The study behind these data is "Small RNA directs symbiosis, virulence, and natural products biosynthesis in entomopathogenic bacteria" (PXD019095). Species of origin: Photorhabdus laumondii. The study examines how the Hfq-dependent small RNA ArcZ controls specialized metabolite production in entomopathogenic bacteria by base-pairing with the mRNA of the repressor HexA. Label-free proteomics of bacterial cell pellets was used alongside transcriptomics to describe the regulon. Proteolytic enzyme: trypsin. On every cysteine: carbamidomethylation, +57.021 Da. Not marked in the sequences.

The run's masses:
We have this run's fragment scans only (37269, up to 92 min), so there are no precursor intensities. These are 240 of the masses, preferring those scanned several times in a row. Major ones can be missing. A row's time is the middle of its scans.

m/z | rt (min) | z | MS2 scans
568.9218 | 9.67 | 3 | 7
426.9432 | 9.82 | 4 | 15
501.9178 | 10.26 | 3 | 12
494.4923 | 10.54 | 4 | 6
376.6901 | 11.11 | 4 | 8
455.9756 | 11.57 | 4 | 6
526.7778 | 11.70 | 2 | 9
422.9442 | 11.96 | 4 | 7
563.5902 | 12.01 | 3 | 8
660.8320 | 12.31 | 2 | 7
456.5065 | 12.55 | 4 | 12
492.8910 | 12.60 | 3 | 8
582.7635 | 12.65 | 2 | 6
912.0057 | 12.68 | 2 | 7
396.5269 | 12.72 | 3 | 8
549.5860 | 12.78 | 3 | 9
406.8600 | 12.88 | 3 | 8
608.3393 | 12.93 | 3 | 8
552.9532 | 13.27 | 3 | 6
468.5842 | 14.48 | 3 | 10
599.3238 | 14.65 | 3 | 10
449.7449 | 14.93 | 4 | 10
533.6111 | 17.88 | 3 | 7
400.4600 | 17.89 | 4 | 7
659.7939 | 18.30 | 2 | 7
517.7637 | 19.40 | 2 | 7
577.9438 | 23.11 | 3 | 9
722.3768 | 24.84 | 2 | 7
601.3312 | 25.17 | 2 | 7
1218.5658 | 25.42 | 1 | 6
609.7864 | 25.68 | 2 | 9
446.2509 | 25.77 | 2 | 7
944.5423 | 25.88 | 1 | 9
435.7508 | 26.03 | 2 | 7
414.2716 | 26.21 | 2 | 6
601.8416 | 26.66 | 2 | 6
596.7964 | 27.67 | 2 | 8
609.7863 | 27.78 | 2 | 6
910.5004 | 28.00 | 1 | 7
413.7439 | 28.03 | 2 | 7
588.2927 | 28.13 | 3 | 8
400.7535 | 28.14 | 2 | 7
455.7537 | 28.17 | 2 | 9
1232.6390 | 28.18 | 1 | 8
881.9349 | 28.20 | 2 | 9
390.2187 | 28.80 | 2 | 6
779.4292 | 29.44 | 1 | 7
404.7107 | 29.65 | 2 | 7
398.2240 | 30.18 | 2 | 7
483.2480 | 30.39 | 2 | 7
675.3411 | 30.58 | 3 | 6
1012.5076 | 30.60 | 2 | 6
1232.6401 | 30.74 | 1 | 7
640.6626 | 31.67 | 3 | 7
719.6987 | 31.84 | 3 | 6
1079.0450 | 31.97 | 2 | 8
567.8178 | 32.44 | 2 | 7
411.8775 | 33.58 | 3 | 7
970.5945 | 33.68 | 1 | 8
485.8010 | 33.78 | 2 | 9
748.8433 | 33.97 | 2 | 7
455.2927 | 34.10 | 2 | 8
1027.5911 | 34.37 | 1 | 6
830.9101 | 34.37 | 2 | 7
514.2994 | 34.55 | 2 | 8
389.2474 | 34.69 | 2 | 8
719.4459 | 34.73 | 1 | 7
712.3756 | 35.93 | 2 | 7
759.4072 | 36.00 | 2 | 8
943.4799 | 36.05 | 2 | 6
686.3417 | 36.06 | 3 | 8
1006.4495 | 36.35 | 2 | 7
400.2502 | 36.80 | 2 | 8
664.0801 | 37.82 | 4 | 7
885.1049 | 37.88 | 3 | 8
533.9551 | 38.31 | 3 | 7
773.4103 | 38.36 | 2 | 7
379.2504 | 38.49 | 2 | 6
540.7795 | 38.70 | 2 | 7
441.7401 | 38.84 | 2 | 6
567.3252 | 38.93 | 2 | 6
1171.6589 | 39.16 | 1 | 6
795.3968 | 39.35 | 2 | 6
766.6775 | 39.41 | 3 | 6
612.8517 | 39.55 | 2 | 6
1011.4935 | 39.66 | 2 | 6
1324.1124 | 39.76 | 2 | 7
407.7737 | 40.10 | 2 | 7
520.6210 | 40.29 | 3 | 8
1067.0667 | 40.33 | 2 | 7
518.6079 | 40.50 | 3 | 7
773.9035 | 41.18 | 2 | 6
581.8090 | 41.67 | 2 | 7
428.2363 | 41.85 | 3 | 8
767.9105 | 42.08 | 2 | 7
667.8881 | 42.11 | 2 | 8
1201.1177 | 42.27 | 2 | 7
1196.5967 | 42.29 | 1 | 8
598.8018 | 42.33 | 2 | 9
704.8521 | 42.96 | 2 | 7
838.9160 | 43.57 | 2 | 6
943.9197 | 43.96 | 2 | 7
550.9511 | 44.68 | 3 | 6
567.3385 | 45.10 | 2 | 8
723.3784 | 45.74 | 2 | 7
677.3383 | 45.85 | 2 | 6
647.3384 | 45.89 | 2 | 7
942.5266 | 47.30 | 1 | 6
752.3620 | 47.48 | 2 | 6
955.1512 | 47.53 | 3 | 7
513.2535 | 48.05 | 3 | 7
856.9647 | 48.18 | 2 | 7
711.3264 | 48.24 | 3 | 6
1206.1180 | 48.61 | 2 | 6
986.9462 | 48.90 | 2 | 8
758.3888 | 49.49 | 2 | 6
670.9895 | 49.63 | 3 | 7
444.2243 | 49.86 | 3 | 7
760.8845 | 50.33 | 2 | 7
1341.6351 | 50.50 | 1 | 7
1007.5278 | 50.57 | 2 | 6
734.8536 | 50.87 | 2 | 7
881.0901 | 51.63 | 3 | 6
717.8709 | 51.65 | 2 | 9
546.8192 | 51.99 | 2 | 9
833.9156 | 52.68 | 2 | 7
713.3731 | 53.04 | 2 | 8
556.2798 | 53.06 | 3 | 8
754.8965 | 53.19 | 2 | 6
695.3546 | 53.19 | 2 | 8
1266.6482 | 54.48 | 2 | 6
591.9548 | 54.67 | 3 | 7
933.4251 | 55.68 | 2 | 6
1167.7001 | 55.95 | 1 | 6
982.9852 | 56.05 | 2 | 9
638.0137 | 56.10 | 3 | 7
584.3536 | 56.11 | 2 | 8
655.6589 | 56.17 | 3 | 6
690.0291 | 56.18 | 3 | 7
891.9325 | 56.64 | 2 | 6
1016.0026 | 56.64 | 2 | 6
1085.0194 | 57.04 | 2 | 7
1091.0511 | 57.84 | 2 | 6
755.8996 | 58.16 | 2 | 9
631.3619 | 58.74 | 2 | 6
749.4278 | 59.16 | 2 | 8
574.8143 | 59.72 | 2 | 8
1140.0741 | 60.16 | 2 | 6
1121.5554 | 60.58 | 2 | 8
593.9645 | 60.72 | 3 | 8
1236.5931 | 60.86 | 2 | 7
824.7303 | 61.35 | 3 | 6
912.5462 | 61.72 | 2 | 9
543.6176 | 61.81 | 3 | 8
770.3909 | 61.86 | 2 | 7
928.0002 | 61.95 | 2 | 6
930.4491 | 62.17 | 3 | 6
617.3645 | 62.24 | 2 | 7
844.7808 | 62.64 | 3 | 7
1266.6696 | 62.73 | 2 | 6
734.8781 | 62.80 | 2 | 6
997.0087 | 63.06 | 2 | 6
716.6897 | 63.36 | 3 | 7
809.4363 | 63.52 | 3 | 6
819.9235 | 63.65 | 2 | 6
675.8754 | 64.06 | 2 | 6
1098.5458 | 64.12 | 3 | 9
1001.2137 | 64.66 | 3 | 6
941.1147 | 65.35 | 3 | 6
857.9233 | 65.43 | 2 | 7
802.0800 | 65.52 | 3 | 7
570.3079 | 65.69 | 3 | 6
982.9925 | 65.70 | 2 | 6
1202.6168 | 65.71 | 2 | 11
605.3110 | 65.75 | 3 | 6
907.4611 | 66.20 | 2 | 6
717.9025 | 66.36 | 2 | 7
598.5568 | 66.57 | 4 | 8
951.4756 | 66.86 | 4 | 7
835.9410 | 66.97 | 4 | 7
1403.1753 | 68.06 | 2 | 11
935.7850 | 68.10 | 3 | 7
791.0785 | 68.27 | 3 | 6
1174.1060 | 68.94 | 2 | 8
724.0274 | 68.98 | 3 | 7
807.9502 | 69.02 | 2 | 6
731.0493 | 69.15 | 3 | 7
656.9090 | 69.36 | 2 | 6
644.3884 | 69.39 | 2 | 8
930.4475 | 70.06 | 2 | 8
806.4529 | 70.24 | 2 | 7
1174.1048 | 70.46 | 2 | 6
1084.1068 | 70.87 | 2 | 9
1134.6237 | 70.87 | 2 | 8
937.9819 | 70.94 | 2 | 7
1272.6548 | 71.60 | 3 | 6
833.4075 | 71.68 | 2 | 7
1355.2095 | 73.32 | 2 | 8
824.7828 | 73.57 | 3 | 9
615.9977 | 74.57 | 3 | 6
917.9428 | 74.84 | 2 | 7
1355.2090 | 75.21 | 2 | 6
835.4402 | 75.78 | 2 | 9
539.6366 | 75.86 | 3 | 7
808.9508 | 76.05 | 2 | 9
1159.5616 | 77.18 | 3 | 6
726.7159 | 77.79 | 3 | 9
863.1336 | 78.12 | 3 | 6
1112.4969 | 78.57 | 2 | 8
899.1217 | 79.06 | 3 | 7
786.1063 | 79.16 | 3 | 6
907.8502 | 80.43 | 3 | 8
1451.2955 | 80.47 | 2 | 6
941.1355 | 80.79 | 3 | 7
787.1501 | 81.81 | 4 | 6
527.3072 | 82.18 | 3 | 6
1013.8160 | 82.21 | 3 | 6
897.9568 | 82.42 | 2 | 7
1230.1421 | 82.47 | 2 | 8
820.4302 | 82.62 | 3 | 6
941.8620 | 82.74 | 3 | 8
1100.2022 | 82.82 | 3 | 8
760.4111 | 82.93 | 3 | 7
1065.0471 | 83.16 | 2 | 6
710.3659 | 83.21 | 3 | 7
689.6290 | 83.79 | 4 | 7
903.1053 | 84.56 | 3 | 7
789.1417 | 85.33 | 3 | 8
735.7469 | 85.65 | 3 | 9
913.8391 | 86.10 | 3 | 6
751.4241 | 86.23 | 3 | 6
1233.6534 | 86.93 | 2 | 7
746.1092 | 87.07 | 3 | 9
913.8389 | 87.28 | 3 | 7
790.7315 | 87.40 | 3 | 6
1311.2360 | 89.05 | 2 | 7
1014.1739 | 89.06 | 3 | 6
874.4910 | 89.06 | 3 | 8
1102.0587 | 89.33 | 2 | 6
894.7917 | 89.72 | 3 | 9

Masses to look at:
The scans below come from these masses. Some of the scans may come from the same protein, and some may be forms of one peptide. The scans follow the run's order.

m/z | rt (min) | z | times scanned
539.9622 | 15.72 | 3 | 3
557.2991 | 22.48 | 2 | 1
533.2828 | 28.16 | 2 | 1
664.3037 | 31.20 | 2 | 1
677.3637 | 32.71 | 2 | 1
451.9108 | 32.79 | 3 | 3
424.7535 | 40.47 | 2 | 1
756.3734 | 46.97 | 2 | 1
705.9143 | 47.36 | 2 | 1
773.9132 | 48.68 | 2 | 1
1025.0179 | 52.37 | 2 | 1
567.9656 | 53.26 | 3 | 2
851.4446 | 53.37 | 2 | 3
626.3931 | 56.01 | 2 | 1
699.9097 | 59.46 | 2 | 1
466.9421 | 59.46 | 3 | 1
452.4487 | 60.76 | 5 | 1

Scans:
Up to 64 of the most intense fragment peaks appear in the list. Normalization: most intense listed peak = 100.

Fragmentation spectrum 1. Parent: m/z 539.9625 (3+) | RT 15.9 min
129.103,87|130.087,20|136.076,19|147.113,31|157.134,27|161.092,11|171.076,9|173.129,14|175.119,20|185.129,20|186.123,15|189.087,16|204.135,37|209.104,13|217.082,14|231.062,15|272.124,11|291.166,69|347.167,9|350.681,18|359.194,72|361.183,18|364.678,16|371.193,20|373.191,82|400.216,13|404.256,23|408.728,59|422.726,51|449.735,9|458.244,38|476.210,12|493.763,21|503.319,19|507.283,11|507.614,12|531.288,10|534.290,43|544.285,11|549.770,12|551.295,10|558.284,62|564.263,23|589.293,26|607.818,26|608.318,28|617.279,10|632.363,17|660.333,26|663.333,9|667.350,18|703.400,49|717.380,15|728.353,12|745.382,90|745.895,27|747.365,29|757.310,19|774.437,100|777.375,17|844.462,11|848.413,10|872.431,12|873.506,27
Rank 1: KGVHEGHVAAEVISGK
Reliability: very high, 99%
Lower-ranked matches: nothing close
From: Dihydrolipoyl dehydrogenase (lpdA, A0A6L9JLU2)
Explained peaks:
129.103 y1-H2O
130.087 y1-NH3
147.113 y1
186.123 b2
204.135 y2
272.124 int AAE
291.166 y3
364.678 b7-NH3²⁺
371.193 int VAAE
373.191 b7²⁺
404.256 y4
422.726 b8²⁺
449.735 b9-NH3²⁺
458.244 b9²⁺
493.763 b10²⁺
503.319 y5
549.770 b11-NH3²⁺
551.295 b5
558.284 b11²⁺
607.818 b12²⁺
608.318 b6
632.363 y6
667.350 y13²⁺
703.400 y7
717.380 a7
728.353 b7-NH3
745.382 b7
774.437 y8
873.506 y9

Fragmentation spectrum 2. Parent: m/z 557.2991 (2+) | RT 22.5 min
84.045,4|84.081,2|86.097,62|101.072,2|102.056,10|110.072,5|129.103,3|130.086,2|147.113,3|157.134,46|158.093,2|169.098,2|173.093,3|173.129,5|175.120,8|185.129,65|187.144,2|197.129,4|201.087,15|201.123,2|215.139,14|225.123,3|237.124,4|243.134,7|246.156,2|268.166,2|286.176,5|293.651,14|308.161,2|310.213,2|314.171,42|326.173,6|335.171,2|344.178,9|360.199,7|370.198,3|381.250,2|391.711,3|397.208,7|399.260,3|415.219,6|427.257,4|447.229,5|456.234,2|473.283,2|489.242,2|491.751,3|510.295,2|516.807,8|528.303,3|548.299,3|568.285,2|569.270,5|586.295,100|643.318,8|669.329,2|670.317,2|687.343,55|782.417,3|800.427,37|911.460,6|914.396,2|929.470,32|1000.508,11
Rank 1: LAELTPENAR
Reliability: very high, 99%
Lower-ranked matches: nothing close
From: Protease 3 (GPY51_11390, A0A6L9JJ44)
Explained peaks:
84.045 immonium E-H2O
86.097 immonium L/I
102.056 immonium E
157.134 a2
158.093 y1-NH3
173.093 int AE-CO
175.120 y1
185.129 b2
187.144 int LT-CO
197.129 int LT-H2O
201.087 int AE
215.139 int LT
225.123 int EL-H2O
243.134 int EL
246.156 y2
286.176 a3
293.651 y5²⁺
314.171 b3
335.171 y6-H2O²⁺
344.178 y6²⁺
360.199 y3
391.711 y7-H2O²⁺
399.260 a4
415.219 int AELT
427.257 b4
456.234 y8-H2O²⁺
489.242 y4
491.751 y9-H2O²⁺
510.295 b5-H2O
528.303 b5
548.299 precursor-H2O²⁺
568.285 y5-H2O
569.270 y5-NH3
586.295 y5
669.329 y6-H2O
670.317 y6-NH3
687.343 y6
782.417 y7-H2O
800.427 y7
911.460 y8-H2O
929.470 y8
1000.508 y9

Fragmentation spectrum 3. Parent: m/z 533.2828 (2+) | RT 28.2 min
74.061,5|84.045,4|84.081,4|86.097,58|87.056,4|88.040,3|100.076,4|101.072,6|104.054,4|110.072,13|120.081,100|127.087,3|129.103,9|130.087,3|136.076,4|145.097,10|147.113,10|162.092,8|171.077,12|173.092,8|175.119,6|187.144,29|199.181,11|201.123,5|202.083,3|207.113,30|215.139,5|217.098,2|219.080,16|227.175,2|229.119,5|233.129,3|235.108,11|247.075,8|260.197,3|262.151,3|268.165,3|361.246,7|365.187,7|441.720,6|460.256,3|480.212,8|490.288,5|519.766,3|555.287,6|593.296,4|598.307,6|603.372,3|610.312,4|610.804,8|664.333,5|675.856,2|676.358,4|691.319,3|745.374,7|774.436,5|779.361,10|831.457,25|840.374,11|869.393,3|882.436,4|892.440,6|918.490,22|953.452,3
Rank 1: FSGGNLETLK
Reliability: very high, 99%
Lower-ranked matches: nothing close
From: Protease 3 (GPY51_11390, A0A6L9JJ44)
Explained peaks:
74.061 immonium T
84.045 immonium E-H2O
84.081 immonium K-NH3
86.097 immonium L/I
87.056 immonium N
120.081 immonium F
129.103 y1-H2O
130.087 y1-NH3
147.113 y1
187.144 int TL-CO
202.083 int SGG
207.113 a2
215.139 int TL
217.098 b2-H2O
235.108 b2
260.197 y2
361.246 y3
490.288 y4
603.372 y5
774.436 y7
831.457 y8
918.490 y9

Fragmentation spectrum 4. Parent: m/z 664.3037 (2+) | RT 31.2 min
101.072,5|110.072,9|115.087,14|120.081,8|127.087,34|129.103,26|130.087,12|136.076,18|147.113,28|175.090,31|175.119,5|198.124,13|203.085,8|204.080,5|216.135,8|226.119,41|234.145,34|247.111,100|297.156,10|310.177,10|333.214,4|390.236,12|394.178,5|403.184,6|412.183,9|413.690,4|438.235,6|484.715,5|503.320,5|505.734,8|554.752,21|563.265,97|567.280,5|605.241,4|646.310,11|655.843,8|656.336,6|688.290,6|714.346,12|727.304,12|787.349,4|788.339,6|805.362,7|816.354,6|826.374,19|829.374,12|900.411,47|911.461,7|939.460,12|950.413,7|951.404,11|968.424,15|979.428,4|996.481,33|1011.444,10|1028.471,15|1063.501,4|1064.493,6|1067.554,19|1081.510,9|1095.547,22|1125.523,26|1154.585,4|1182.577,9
Rank 1: AMPQADFEQYK
Reliability: very high, 99%
Lower-ranked matches: nothing close
From: Protease 3 (GPY51_11390, A0A6L9JJ44)
Explained peaks:
101.072 immonium Q
120.081 immonium F
129.103 y1-H2O
130.087 y1-NH3
136.076 immonium Y
147.113 y1
175.090 a2
203.085 b2
297.156 int PQA
310.177 y2
412.183 int PQAD
438.235 y3
505.734 y8-H2O²⁺
554.752 y9-NH3²⁺
563.265 y9²⁺
567.280 y4
688.290 int PQADFE
714.346 y5
829.374 y6
900.411 y7
1011.444 y8-NH3
1028.471 y8
1125.523 y9

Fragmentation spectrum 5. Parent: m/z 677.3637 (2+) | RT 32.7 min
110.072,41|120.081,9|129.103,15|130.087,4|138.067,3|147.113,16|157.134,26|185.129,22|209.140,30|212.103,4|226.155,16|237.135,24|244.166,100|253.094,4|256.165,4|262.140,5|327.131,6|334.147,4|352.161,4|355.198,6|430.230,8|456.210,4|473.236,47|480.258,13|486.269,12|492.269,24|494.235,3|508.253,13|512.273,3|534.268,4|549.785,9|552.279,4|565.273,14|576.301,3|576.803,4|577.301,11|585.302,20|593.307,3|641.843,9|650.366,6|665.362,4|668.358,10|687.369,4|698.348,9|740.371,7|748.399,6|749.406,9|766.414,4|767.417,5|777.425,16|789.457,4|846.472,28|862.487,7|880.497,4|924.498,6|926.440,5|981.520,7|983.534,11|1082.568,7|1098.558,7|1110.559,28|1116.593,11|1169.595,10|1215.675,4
Rank 1: ALADHGIVFGEPK
Reliability: very high, 99%
Lower-ranked matches: nothing close
From: Dihydrolipoyl dehydrogenase (lpdA, A0A6L9JLU2)
Explained peaks:
110.072 immonium H
120.081 immonium F
129.103 y1-H2O
130.087 y1-NH3
147.113 y1
157.134 a2
185.129 b2
226.155 y2-H2O
244.166 y2
253.094 int DH
256.165 b3
355.198 y3-H2O
430.230 y4
480.258 a5
492.269 y9²⁺
508.253 b5
549.785 y10²⁺
565.273 b6
576.301 y11-H2O²⁺
576.803 y11-H2O²⁺ 13C
577.301 y5
585.302 y11²⁺
641.843 y12²⁺
668.358 precursor-H2O²⁺
777.425 b8
789.457 y7
846.472 y8
924.498 b9
981.520 b10
983.534 y9
1082.568 a11
1098.558 y10
1110.559 b11
1169.595 y11

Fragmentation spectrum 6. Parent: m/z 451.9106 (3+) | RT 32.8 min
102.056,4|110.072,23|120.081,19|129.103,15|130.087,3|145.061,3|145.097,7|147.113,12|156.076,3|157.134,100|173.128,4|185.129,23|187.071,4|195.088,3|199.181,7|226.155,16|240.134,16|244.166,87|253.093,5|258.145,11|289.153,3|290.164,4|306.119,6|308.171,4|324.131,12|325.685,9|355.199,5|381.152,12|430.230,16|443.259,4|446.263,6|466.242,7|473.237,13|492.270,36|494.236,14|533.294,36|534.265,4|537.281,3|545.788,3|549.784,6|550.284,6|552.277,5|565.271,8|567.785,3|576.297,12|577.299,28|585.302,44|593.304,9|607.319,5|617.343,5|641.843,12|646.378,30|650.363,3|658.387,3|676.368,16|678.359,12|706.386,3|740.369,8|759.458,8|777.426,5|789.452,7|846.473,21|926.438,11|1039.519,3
Same neutral mass as scan 5, in a different charge state and at about the same time. Shared peaks include scan 5's y4, y5, y7, y8, y9²⁺, y10²⁺, y11²⁺ and y12²⁺.
Rank 1: ALADHGIVFGEPK
Reliability: very high, 99%
Lower-ranked matches: nothing close
From: Dihydrolipoyl dehydrogenase (lpdA, A0A6L9JLU2)
Explained peaks:
102.056 immonium E
110.072 immonium H
120.081 immonium F
129.103 y1-H2O
130.087 y1-NH3
147.113 y1
157.134 a2
185.129 b2
187.071 int AD
195.088 int HG
226.155 y2-H2O
244.166 y2
253.093 int DH
289.153 y5²⁺
308.171 int HGI
324.131 int ADH
355.199 y3-H2O
381.152 int ADHG
430.230 y4
492.270 y9²⁺
537.281 a6
549.784 y10²⁺
550.284 y10²⁺ 13C
565.271 b6
576.297 y11-H2O²⁺
577.299 y5
585.302 y11²⁺
641.843 y12²⁺
650.363 a7
676.368 y6
678.359 b7
777.426 b8
789.452 y7
846.473 y8
Further peaks fit a co-eluting peptide: GSLISGLEK, 2+, precursor 452.26. Ions: b2 145.061, b3 258.145, y4 446.263, y5 533.294, y6 646.378, y7 759.458

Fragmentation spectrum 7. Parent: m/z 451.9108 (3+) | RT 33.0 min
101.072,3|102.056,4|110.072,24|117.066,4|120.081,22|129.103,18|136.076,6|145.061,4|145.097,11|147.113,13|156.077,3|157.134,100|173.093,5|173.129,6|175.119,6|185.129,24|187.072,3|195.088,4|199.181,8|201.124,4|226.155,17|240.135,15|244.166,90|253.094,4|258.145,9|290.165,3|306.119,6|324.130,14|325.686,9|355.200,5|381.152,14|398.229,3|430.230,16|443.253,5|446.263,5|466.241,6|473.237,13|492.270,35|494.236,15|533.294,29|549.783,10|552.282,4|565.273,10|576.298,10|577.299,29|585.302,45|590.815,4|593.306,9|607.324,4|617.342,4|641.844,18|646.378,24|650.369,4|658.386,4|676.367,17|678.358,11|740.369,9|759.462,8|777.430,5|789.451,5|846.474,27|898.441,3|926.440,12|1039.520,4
The same precursor as scan 6 and at about the same time. Shared peaks include scan 6's y5, y6, y7, y8, y9²⁺, y10²⁺, y11²⁺ and y12²⁺.
Rank 1: ALADHGIVFGEPK
Reliability: very high, 99%
Lower-ranked matches: nothing close
From: Dihydrolipoyl dehydrogenase (lpdA, A0A6L9JLU2)
Explained peaks:
102.056 immonium E
110.072 immonium H
120.081 immonium F
129.103 y1-H2O
147.113 y1
157.134 a2
185.129 b2
187.072 int AD
195.088 int HG
226.155 y2-H2O
244.166 y2
253.094 int DH
324.130 int ADH
355.200 y3-H2O
381.152 int ADHG
430.230 y4
492.270 y9²⁺
549.783 y10²⁺
565.273 b6
576.298 y11-H2O²⁺
577.299 y5
585.302 y11²⁺
641.844 y12²⁺
650.369 a7
676.367 y6
678.358 b7
777.430 b8
789.451 y7
846.474 y8
Further peaks fit a co-eluting peptide: GSLISGLEK, 2+, precursor 452.26. Ions: b2 145.061, b3 258.145, y4 446.263, y5 533.294, y6 646.378, y7 759.462

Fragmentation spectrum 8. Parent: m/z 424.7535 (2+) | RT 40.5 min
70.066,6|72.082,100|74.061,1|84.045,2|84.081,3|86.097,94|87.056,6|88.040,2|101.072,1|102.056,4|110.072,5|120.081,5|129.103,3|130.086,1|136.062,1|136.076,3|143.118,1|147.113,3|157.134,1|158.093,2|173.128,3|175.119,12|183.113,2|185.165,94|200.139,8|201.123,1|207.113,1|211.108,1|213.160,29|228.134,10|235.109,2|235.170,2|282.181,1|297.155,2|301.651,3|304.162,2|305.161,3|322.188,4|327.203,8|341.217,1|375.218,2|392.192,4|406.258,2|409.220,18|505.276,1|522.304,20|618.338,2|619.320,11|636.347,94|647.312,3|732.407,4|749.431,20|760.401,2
Rank 1: VLNLSFR
Reliability: very high, 99%
Lower-ranked matches: nothing close
From: Protease 3 (GPY51_11390, A0A6L9JJ44)
Explained peaks:
72.082 immonium V
86.097 immonium L/I
87.056 immonium N
120.081 immonium F
158.093 y1-NH3
173.128 int LS-CO
175.119 y1
183.113 int LS-H2O
185.165 a2
200.139 int LN-CO
201.123 int LS
207.113 int SF-CO
213.160 b2
228.134 int LN
235.109 int SF
305.161 y2-NH3
322.188 y2
327.203 b3
341.217 int LNL
375.218 y6²⁺
392.192 y3-NH3
409.220 y3
505.276 y4-NH3
522.304 y4
618.338 y5-H2O
619.320 y5-NH3
636.347 y5
732.407 y6-NH3
749.431 y6

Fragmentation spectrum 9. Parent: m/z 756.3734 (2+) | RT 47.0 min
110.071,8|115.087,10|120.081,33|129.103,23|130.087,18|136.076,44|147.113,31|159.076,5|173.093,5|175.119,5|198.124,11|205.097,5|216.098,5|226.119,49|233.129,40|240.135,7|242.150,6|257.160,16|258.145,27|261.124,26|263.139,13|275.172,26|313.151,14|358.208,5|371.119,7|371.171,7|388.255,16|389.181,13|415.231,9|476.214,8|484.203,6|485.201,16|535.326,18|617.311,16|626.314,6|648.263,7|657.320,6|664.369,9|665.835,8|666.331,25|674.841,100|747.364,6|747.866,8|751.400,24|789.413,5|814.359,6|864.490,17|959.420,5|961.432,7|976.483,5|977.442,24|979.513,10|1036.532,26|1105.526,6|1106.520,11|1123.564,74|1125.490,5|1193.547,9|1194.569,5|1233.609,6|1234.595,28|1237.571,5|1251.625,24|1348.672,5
Rank 1: YPQSGDLSEFLQK
Reliability: very high, 99%
Lower-ranked matches: nothing close
From: Protease 3 (GPY51_11390, A0A6L9JJ44)
Explained peaks:
120.081 immonium F
129.103 y1-H2O
130.087 y1-NH3
136.076 immonium Y
147.113 y1
198.124 int PQ-CO
216.098 int QS
226.119 int PQ
233.129 a2
242.150 int LQ
257.160 y2-H2O
258.145 y2-NH3
261.124 b2
275.172 y2
313.151 int PQS
371.171 b3-H2O
388.255 y3
389.181 b3
476.214 b4
485.201 int PQSGD
535.326 y4
617.311 y11-H2O²⁺
626.314 y11²⁺
648.263 b6
664.369 y5
665.835 y12-H2O²⁺
666.331 y12-NH3²⁺
674.841 y12²⁺
747.364 precursor-H2O²⁺
747.866 precursor-NH3²⁺
751.400 y6
864.490 y7
959.420 b9-H2O
979.513 y8
1036.532 y9
1123.564 y10
1233.609 y11-H2O
1234.595 y11-NH3
1237.571 b11
1251.625 y11
1348.672 y12

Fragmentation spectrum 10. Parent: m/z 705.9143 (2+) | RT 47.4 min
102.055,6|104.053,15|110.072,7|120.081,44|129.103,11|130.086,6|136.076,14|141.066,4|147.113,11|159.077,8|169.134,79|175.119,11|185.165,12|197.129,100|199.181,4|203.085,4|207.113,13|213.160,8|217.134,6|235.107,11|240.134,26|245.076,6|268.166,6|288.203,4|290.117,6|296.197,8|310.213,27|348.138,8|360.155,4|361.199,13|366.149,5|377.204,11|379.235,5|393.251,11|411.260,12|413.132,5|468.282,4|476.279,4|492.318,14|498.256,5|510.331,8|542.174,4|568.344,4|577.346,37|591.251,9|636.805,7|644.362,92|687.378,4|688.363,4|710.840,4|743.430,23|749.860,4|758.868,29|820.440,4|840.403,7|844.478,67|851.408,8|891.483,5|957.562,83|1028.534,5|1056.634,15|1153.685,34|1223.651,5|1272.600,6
Rank 1: ASVPVITVPAVTEK
Reliability: very high, 99%
Lower-ranked matches: nothing close
From: Protease 3 (GPY51_11390, A0A6L9JJ44)
Explained peaks:
102.055 immonium E
129.103 y1-H2O
130.086 y1-NH3
141.066 b2-H2O
147.113 y1
159.077 b2
169.134 int VP-CO
185.165 int VI-CO
197.129 int VP
213.160 int VI
240.134 b3-H2O
268.166 int VPA
296.197 int VPV
310.213 int PVI
377.204 y3
411.260 int PVIT
498.256 int PAVTE
510.331 int PVITV
568.344 y11-H2O²⁺
577.346 y11²⁺
644.362 y6
743.430 y7
844.478 y8
957.562 y9
1056.634 y10
1153.685 y11

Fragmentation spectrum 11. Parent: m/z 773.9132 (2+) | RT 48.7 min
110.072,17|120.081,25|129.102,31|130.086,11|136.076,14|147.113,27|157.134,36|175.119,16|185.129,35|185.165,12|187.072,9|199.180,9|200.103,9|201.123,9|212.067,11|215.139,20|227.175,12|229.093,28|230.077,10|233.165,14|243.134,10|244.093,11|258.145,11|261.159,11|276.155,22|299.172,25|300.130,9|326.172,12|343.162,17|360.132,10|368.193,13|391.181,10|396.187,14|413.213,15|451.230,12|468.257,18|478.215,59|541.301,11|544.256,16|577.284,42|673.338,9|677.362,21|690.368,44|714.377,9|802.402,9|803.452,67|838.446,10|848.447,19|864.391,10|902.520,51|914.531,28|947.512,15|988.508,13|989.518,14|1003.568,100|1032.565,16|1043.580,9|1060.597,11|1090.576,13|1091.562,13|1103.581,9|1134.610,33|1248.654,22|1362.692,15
Rank 1: LANNMTVLLVSDEK
Reliability: very high, 99%
Lower-ranked matches: nothing close
From: Protease 3 (GPY51_11390, A0A6L9JJ44)
Explained peaks:
129.102 y1-H2O
130.086 y1-NH3
147.113 y1
157.134 a2
185.129 b2
199.180 int LL-CO
201.123 int TV
227.175 int LL
229.093 int NN
258.145 y2-H2O
276.155 y2
299.172 b3
300.130 int ANN
360.132 int NNM
391.181 y3
396.187 b4-NH3
413.213 b4
478.215 y4
544.256 b5
577.284 y5
673.338 y6-NH3
690.368 y6
803.452 y7
902.520 y8
1003.568 y9
1134.610 y10
1248.654 y11
1362.692 y12

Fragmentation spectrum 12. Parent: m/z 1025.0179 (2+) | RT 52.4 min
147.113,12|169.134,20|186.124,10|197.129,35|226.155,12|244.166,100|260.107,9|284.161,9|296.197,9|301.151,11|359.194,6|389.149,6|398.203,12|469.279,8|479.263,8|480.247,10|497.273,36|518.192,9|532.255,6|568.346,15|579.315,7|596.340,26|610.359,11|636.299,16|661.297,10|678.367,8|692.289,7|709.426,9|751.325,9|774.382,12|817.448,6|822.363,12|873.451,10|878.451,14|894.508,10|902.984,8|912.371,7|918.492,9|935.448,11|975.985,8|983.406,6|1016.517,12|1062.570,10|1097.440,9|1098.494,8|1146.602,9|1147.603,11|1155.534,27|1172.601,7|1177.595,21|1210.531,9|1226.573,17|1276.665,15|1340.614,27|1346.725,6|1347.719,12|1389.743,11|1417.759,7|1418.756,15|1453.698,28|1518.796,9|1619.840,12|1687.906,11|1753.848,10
Rank 1: VPVSNVLNAGYLADNYDPK
Reliability: very high, 99%
Lower-ranked matches: nothing close
From: Protease 3 (GPY51_11390, A0A6L9JJ44)
Explained peaks:
147.113 y1
169.134 a2
197.129 b2
226.155 y2-H2O
244.166 y2
284.161 int PVS
296.197 b3
301.151 int VSN
359.194 y3
398.203 int PVSN
469.279 a5
479.263 b5-H2O
480.247 b5-NH3
497.273 b5
568.346 a6
579.315 b6-NH3
596.340 b6
610.359 int PVSNVL
636.299 y5
709.426 b7
751.325 y6
822.363 y7
894.508 b9
935.448 y8
1155.534 y10
1226.573 y11
1340.614 y12
1453.698 y13
1753.848 y16

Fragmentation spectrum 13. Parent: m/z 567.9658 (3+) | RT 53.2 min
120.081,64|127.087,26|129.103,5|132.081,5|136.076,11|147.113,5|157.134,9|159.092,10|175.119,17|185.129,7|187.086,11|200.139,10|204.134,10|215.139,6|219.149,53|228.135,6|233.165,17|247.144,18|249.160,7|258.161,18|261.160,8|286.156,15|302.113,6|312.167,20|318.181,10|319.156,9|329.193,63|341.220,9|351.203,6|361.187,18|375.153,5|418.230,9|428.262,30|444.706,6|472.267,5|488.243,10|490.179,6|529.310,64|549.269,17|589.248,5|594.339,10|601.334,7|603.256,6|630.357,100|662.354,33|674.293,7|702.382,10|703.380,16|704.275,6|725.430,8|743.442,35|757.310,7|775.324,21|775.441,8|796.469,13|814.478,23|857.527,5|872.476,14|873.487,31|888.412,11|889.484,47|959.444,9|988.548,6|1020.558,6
Rank 1: VWDSTDALALTTVPGR
Reliability: very high, 99%
Lower-ranked matches: nothing close
From: Dihydrolipoyl dehydrogenase (lpdA, A0A6L9JLU2)
Explained peaks:
157.134 int AL-CO
159.092 immonium W
175.119 y1
185.129 int AL
215.139 int LT
258.161 a2
286.156 b2
302.113 int WD
312.167 y3-NH3
329.193 y3
375.153 int STDA
428.262 y4
529.310 y5
630.357 y6
725.430 y7-H2O
743.442 y7
757.310 b7-H2O
775.324 b7
796.469 y8-H2O
814.478 y8
888.412 b8
959.444 b9
Further peaks fit a co-eluting peptide: FVNILMVDGK, 2+, precursor 568.31. Ions: y1 147.113, y2 204.134, b2 247.144, y3 319.156, b3 361.187, y4 418.230, y5 549.269, y6 662.354, y7 775.441, y8 889.484, y9 988.548

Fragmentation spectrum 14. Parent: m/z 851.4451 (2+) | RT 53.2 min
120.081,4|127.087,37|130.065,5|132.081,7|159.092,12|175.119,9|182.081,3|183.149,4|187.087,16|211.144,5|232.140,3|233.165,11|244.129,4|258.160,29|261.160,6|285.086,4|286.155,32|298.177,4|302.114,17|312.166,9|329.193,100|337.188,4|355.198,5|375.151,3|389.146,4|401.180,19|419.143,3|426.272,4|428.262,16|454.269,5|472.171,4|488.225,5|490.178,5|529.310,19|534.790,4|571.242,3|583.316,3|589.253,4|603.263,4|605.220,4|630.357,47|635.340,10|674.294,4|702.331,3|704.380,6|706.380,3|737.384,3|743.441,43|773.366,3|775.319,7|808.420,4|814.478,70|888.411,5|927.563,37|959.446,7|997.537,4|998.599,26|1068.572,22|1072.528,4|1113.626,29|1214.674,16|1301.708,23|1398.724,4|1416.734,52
Same neutral mass as scan 13, in a different charge state and at about the same time. Shared peaks include scan 13's b9, y1, y3, y4, y5, y6, y7 and y8.
Rank 1: VWDSTDALALTTVPGR
Reliability: very high, 99%
Lower-ranked matches: nothing close
From: Dihydrolipoyl dehydrogenase (lpdA, A0A6L9JLU2)
Explained peaks:
159.092 immonium W
175.119 y1
232.140 y2
258.160 a2
286.155 b2
298.177 int TVP
302.114 int WD
312.166 y3-NH3
329.193 y3
355.198 int TVPG
375.151 int STDA
389.146 int WDS
401.180 b3
419.143 int DSTD
428.262 y4
529.310 y5
630.357 y6
743.441 y7
775.319 b7
814.478 y8
888.411 b8
927.563 y9
959.446 b9
998.599 y10
1072.528 b10
1113.626 y11
1214.674 y12
1301.708 y13
1398.724 y14-H2O
1416.734 y14
Further peaks fit a co-eluting peptide: FIADKEPPVAPLSGVY, 2+, precursor 851.96. Ions: y1 182.081, b2 261.160, y6 635.340, y7 706.380, b9 997.537, b10 1068.572

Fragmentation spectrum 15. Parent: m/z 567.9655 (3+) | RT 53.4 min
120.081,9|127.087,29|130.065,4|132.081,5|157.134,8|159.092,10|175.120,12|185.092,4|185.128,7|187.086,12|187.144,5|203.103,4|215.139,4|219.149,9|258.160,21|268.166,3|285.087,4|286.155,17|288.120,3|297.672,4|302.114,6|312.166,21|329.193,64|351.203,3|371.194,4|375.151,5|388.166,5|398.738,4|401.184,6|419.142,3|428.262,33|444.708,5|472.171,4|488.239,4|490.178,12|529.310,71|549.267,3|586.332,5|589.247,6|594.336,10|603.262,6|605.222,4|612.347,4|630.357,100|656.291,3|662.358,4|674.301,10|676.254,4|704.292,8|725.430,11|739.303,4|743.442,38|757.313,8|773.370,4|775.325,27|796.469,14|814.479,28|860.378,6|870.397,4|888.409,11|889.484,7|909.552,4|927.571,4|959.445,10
Same precursor as scan 13 and at about the same time. Recurring here: that scan's b9, y1, y3, y4, y5, y6, y7 and y8.
Rank 1: VWDSTDALALTTVPGR
Reliability: very high, 99%
Lower-ranked matches: nothing close
From: Dihydrolipoyl dehydrogenase (lpdA, A0A6L9JLU2)
Explained peaks:
157.134 int AL-CO
159.092 immonium W
175.120 y1
185.092 int TT-H2O
185.128 int AL
187.144 int LT-CO
203.103 int TT
215.139 int LT
258.160 a2
286.155 b2
288.120 int TDA
302.114 int WD
312.166 y3-NH3
329.193 y3
371.194 int DALA
375.151 int STDA
398.738 y8-H2O²⁺
401.184 b3
419.142 int DSTD
428.262 y4
529.310 y5
612.347 y6-H2O
630.357 y6
704.292 b6
725.430 y7-H2O
743.442 y7
757.313 b7-H2O
775.325 b7
796.469 y8-H2O
814.479 y8
870.397 b8-H2O
888.409 b8
909.552 y9-H2O
927.571 y9
959.445 b9

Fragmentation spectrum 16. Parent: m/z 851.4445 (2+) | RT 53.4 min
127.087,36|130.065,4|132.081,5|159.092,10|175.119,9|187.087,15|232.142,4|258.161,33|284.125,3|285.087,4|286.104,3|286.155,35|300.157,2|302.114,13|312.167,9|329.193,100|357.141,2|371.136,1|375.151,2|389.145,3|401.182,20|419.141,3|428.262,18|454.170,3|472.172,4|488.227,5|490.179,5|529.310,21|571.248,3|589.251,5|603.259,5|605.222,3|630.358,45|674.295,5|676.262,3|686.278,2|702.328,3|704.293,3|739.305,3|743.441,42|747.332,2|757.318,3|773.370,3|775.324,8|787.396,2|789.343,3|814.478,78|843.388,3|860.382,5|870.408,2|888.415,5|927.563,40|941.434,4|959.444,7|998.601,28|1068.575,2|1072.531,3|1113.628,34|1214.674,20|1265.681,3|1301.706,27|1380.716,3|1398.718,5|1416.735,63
Same neutral mass as scan 15, in a different charge state and at about the same time. Recurring here: scan 15's y1, y3, y4, y5, y6, y7, y8 and y9.
Rank 1: VWDSTDALALTTVPGR
Reliability: very high, 99%
Lower-ranked matches: nothing close
From: Dihydrolipoyl dehydrogenase (lpdA, A0A6L9JLU2)
Explained peaks:
159.092 immonium W
175.119 y1
232.142 y2
258.161 a2
286.155 b2
300.157 int DAL
302.114 int WD
312.167 y3-NH3
329.193 y3
371.136 int WDS-H2O
375.151 int STDA
389.145 int WDS
401.182 b3
419.141 int DSTD
428.262 y4
529.310 y5
571.248 b5-H2O
630.358 y6
686.278 b6-H2O
704.293 b6
743.441 y7
747.332 a7
757.318 b7-H2O
775.324 b7
814.478 y8
888.415 b8
927.563 y9
941.434 b9-H2O
959.444 b9
998.601 y10
1072.531 b10
1113.628 y11
1214.674 y12
1301.706 y13
1398.718 y14-H2O
1416.735 y14

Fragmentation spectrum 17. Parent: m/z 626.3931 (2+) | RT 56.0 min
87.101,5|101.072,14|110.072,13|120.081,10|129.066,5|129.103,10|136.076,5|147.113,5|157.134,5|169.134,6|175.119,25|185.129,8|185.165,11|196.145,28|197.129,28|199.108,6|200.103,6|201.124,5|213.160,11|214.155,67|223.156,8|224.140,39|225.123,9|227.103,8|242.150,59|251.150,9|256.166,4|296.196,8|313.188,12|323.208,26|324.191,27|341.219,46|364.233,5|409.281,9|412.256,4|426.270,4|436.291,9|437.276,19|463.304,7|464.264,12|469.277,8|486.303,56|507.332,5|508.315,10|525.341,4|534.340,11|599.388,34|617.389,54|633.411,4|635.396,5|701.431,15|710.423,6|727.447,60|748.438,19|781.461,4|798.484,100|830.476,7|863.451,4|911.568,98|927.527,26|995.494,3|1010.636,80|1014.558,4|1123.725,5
Rank 1: unidentified

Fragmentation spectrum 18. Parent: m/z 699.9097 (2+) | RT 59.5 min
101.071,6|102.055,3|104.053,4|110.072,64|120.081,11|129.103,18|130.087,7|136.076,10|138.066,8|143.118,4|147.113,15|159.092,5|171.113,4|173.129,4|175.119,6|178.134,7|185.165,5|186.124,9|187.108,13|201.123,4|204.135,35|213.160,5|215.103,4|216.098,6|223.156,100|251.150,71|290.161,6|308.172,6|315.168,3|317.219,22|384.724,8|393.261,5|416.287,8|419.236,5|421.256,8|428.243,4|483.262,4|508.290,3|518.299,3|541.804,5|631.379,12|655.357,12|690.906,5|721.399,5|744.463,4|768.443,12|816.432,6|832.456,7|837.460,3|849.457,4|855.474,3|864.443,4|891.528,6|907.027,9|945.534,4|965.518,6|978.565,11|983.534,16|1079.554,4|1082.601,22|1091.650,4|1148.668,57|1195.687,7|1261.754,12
Rank 1: HIGLSFISQVIGK
Reliability: very high, 99%
Lower-ranked matches: nothing close
From: Protease 3 (GPY51_11390, A0A6L9JJ44)
Explained peaks:
101.071 immonium Q
110.072 immonium H
120.081 immonium F
129.103 y1-H2O
130.087 y1-NH3
143.118 int IG-CO
147.113 y1
171.113 int IG
173.129 int LS-CO
185.165 int VI-CO
186.124 y2-H2O
187.108 y2-NH3
201.123 int LS
204.135 y2
213.160 int VI
216.098 int SQ
223.156 a2
251.150 b2
290.161 b3-H2O
308.172 b3
315.168 int SQV
317.219 y3
384.724 b7²⁺
393.261 a4
416.287 y4
419.236 b8-H2O²⁺
421.256 b4
428.243 b8²⁺
483.262 b9-H2O²⁺
508.290 b5
541.804 b10²⁺
631.379 y6
655.357 b6
690.906 precursor-H2O²⁺
744.463 y7
768.443 b7
837.460 b8-H2O
855.474 b8
891.528 y8
965.518 b9-H2O
978.565 y9
983.534 b9
1082.601 b10
1091.650 y10
1148.668 y11
1195.687 b11
1261.754 y12

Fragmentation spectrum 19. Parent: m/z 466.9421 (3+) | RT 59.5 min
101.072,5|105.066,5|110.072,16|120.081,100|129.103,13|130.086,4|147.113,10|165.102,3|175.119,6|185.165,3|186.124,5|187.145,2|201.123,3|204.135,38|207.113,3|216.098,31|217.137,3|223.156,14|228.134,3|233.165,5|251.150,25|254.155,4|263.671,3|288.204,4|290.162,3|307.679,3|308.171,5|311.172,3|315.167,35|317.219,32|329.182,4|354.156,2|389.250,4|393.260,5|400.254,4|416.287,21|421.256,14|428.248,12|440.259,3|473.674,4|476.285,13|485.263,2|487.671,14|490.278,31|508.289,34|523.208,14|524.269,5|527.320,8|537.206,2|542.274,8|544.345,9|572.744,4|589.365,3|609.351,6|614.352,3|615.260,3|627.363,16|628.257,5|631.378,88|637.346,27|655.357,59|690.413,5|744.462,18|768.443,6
The same neutral mass as scan 18, at another charge and at about the same time. Recurring here: scan 18's b6, b7, y1, y2, y3, y4, y6 and y7.
Rank 1: HIGLSFISQVIGK
Reliability: very high, 99%
Lower-ranked matches: nothing close
From: Protease 3 (GPY51_11390, A0A6L9JJ44)
Explained peaks:
101.072 immonium Q
110.072 immonium H
120.081 immonium F
129.103 y1-H2O
130.086 y1-NH3
147.113 y1
186.124 y2-H2O
201.123 int LS
204.135 y2
216.098 int SQ
223.156 a2
228.134 int QV
251.150 b2
290.162 b3-H2O
307.679 y6-NH3²⁺
308.171 b3
311.172 int ISQ-H2O
315.167 int SQV
317.219 y3
329.182 int ISQ
393.260 a4
416.287 y4
421.256 b4
428.248 int ISQV
490.278 b5-H2O
508.289 b5
527.320 y5-NH3
544.345 y5
614.352 y6-NH3
627.363 a6
631.378 y6
637.346 b6-H2O
655.357 b6
744.462 y7
768.443 b7

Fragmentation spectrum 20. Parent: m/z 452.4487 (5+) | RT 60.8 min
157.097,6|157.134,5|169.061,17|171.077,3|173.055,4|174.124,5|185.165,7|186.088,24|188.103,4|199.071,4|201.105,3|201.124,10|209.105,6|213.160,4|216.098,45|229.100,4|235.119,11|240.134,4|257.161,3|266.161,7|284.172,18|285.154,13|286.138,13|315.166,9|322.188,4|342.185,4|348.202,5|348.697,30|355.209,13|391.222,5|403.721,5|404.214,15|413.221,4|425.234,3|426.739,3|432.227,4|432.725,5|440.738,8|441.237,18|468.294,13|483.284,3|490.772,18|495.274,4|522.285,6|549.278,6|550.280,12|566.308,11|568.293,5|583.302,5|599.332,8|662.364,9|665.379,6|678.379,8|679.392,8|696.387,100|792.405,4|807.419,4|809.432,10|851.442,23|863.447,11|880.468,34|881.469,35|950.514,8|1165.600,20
Rank 1: TNVPHIFAIGDIVGQPMLAHK
Reliability: very high, 99%
Lower-ranked matches: nothing close
From: Dihydrolipoyl dehydrogenase (lpdA, A0A6L9JLU2)
Explained peaks:
157.097 int VG
173.055 int GD
185.165 int IV-CO
186.088 int GQ
188.103 a2
199.071 b2-NH3
201.105 int PM-CO
209.105 int AH
213.160 int IV
216.098 b2
229.100 int PM
235.119 int PH
266.161 y2-H2O
284.172 y2
285.154 int VGQ
286.138 int IGD
315.166 b3
322.188 int LAH
342.185 int PML
348.202 int PHI
348.697 y6²⁺
355.209 y3
404.214 y7-NH3²⁺
413.221 int PMLA
432.227 b8-NH3²⁺
432.725 y8-NH3²⁺
440.738 b8²⁺
441.237 y8²⁺
468.294 y4
490.772 y9²⁺
495.274 int PHIF
549.278 b5
550.280 int PMLAH
566.308 int PHIFA
583.302 b11²⁺
599.332 y5
662.364 b6
679.392 int PHIFAI
696.387 y6
792.405 b7-NH3
807.419 y7-NH3
809.432 b7
863.447 b8-NH3
880.468 b8
881.469 y8
1165.600 b11

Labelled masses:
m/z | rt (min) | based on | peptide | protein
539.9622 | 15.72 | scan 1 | KGVHEGHVAAEVISGK | lpdA
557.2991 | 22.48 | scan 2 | LAELTPENAR | Protease 3 (A0A6L9JJ44)
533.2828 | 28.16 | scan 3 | FSGGNLETLK | Protease 3 (A0A6L9JJ44)
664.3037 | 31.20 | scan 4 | AMPQADFEQYK | Protease 3 (A0A6L9JJ44)
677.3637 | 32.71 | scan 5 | ALADHGIVFGEPK | lpdA
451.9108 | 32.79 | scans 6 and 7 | ALADHGIVFGEPK | lpdA
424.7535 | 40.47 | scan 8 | VLNLSFR | Protease 3 (A0A6L9JJ44)
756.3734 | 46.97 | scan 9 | YPQSGDLSEFLQK | Protease 3 (A0A6L9JJ44)
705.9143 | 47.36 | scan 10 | ASVPVITVPAVTEK | Protease 3 (A0A6L9JJ44)
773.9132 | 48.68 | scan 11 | LANNMTVLLVSDEK | Protease 3 (A0A6L9JJ44)
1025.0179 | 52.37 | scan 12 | VPVSNVLNAGYLADNYDPK | Protease 3 (A0A6L9JJ44)
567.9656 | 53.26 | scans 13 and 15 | VWDSTDALALTTVPGR | lpdA
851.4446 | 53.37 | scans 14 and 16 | VWDSTDALALTTVPGR | lpdA
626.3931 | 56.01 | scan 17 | unknown | -
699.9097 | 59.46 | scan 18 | HIGLSFISQVIGK | Protease 3 (A0A6L9JJ44)
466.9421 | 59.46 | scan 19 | HIGLSFISQVIGK | Protease 3 (A0A6L9JJ44)
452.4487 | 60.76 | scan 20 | TNVPHIFAIGDIVGQPMLAHK | lpdA

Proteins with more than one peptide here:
- Scans 1, 5, 6, 7, 13, 14, 15, 16 and 20: 4 peptides of Dihydrolipoyl dehydrogenase (lpdA, A0A6L9JLU2). These scans cover residues 69-81, 163-178 and 304-339 of its 476 residues.
- Scans 2, 3, 4, 8, 9, 10, 11, 12, 18 and 19: 9 peptides of Protease 3 (GPY51_11390, A0A6L9JJ44). These scans cover residues 51-64, 103-115, 200-209, 262-275, 397-403, 424-442, 448-457, 847-857 and 918-930 of its 963 residues.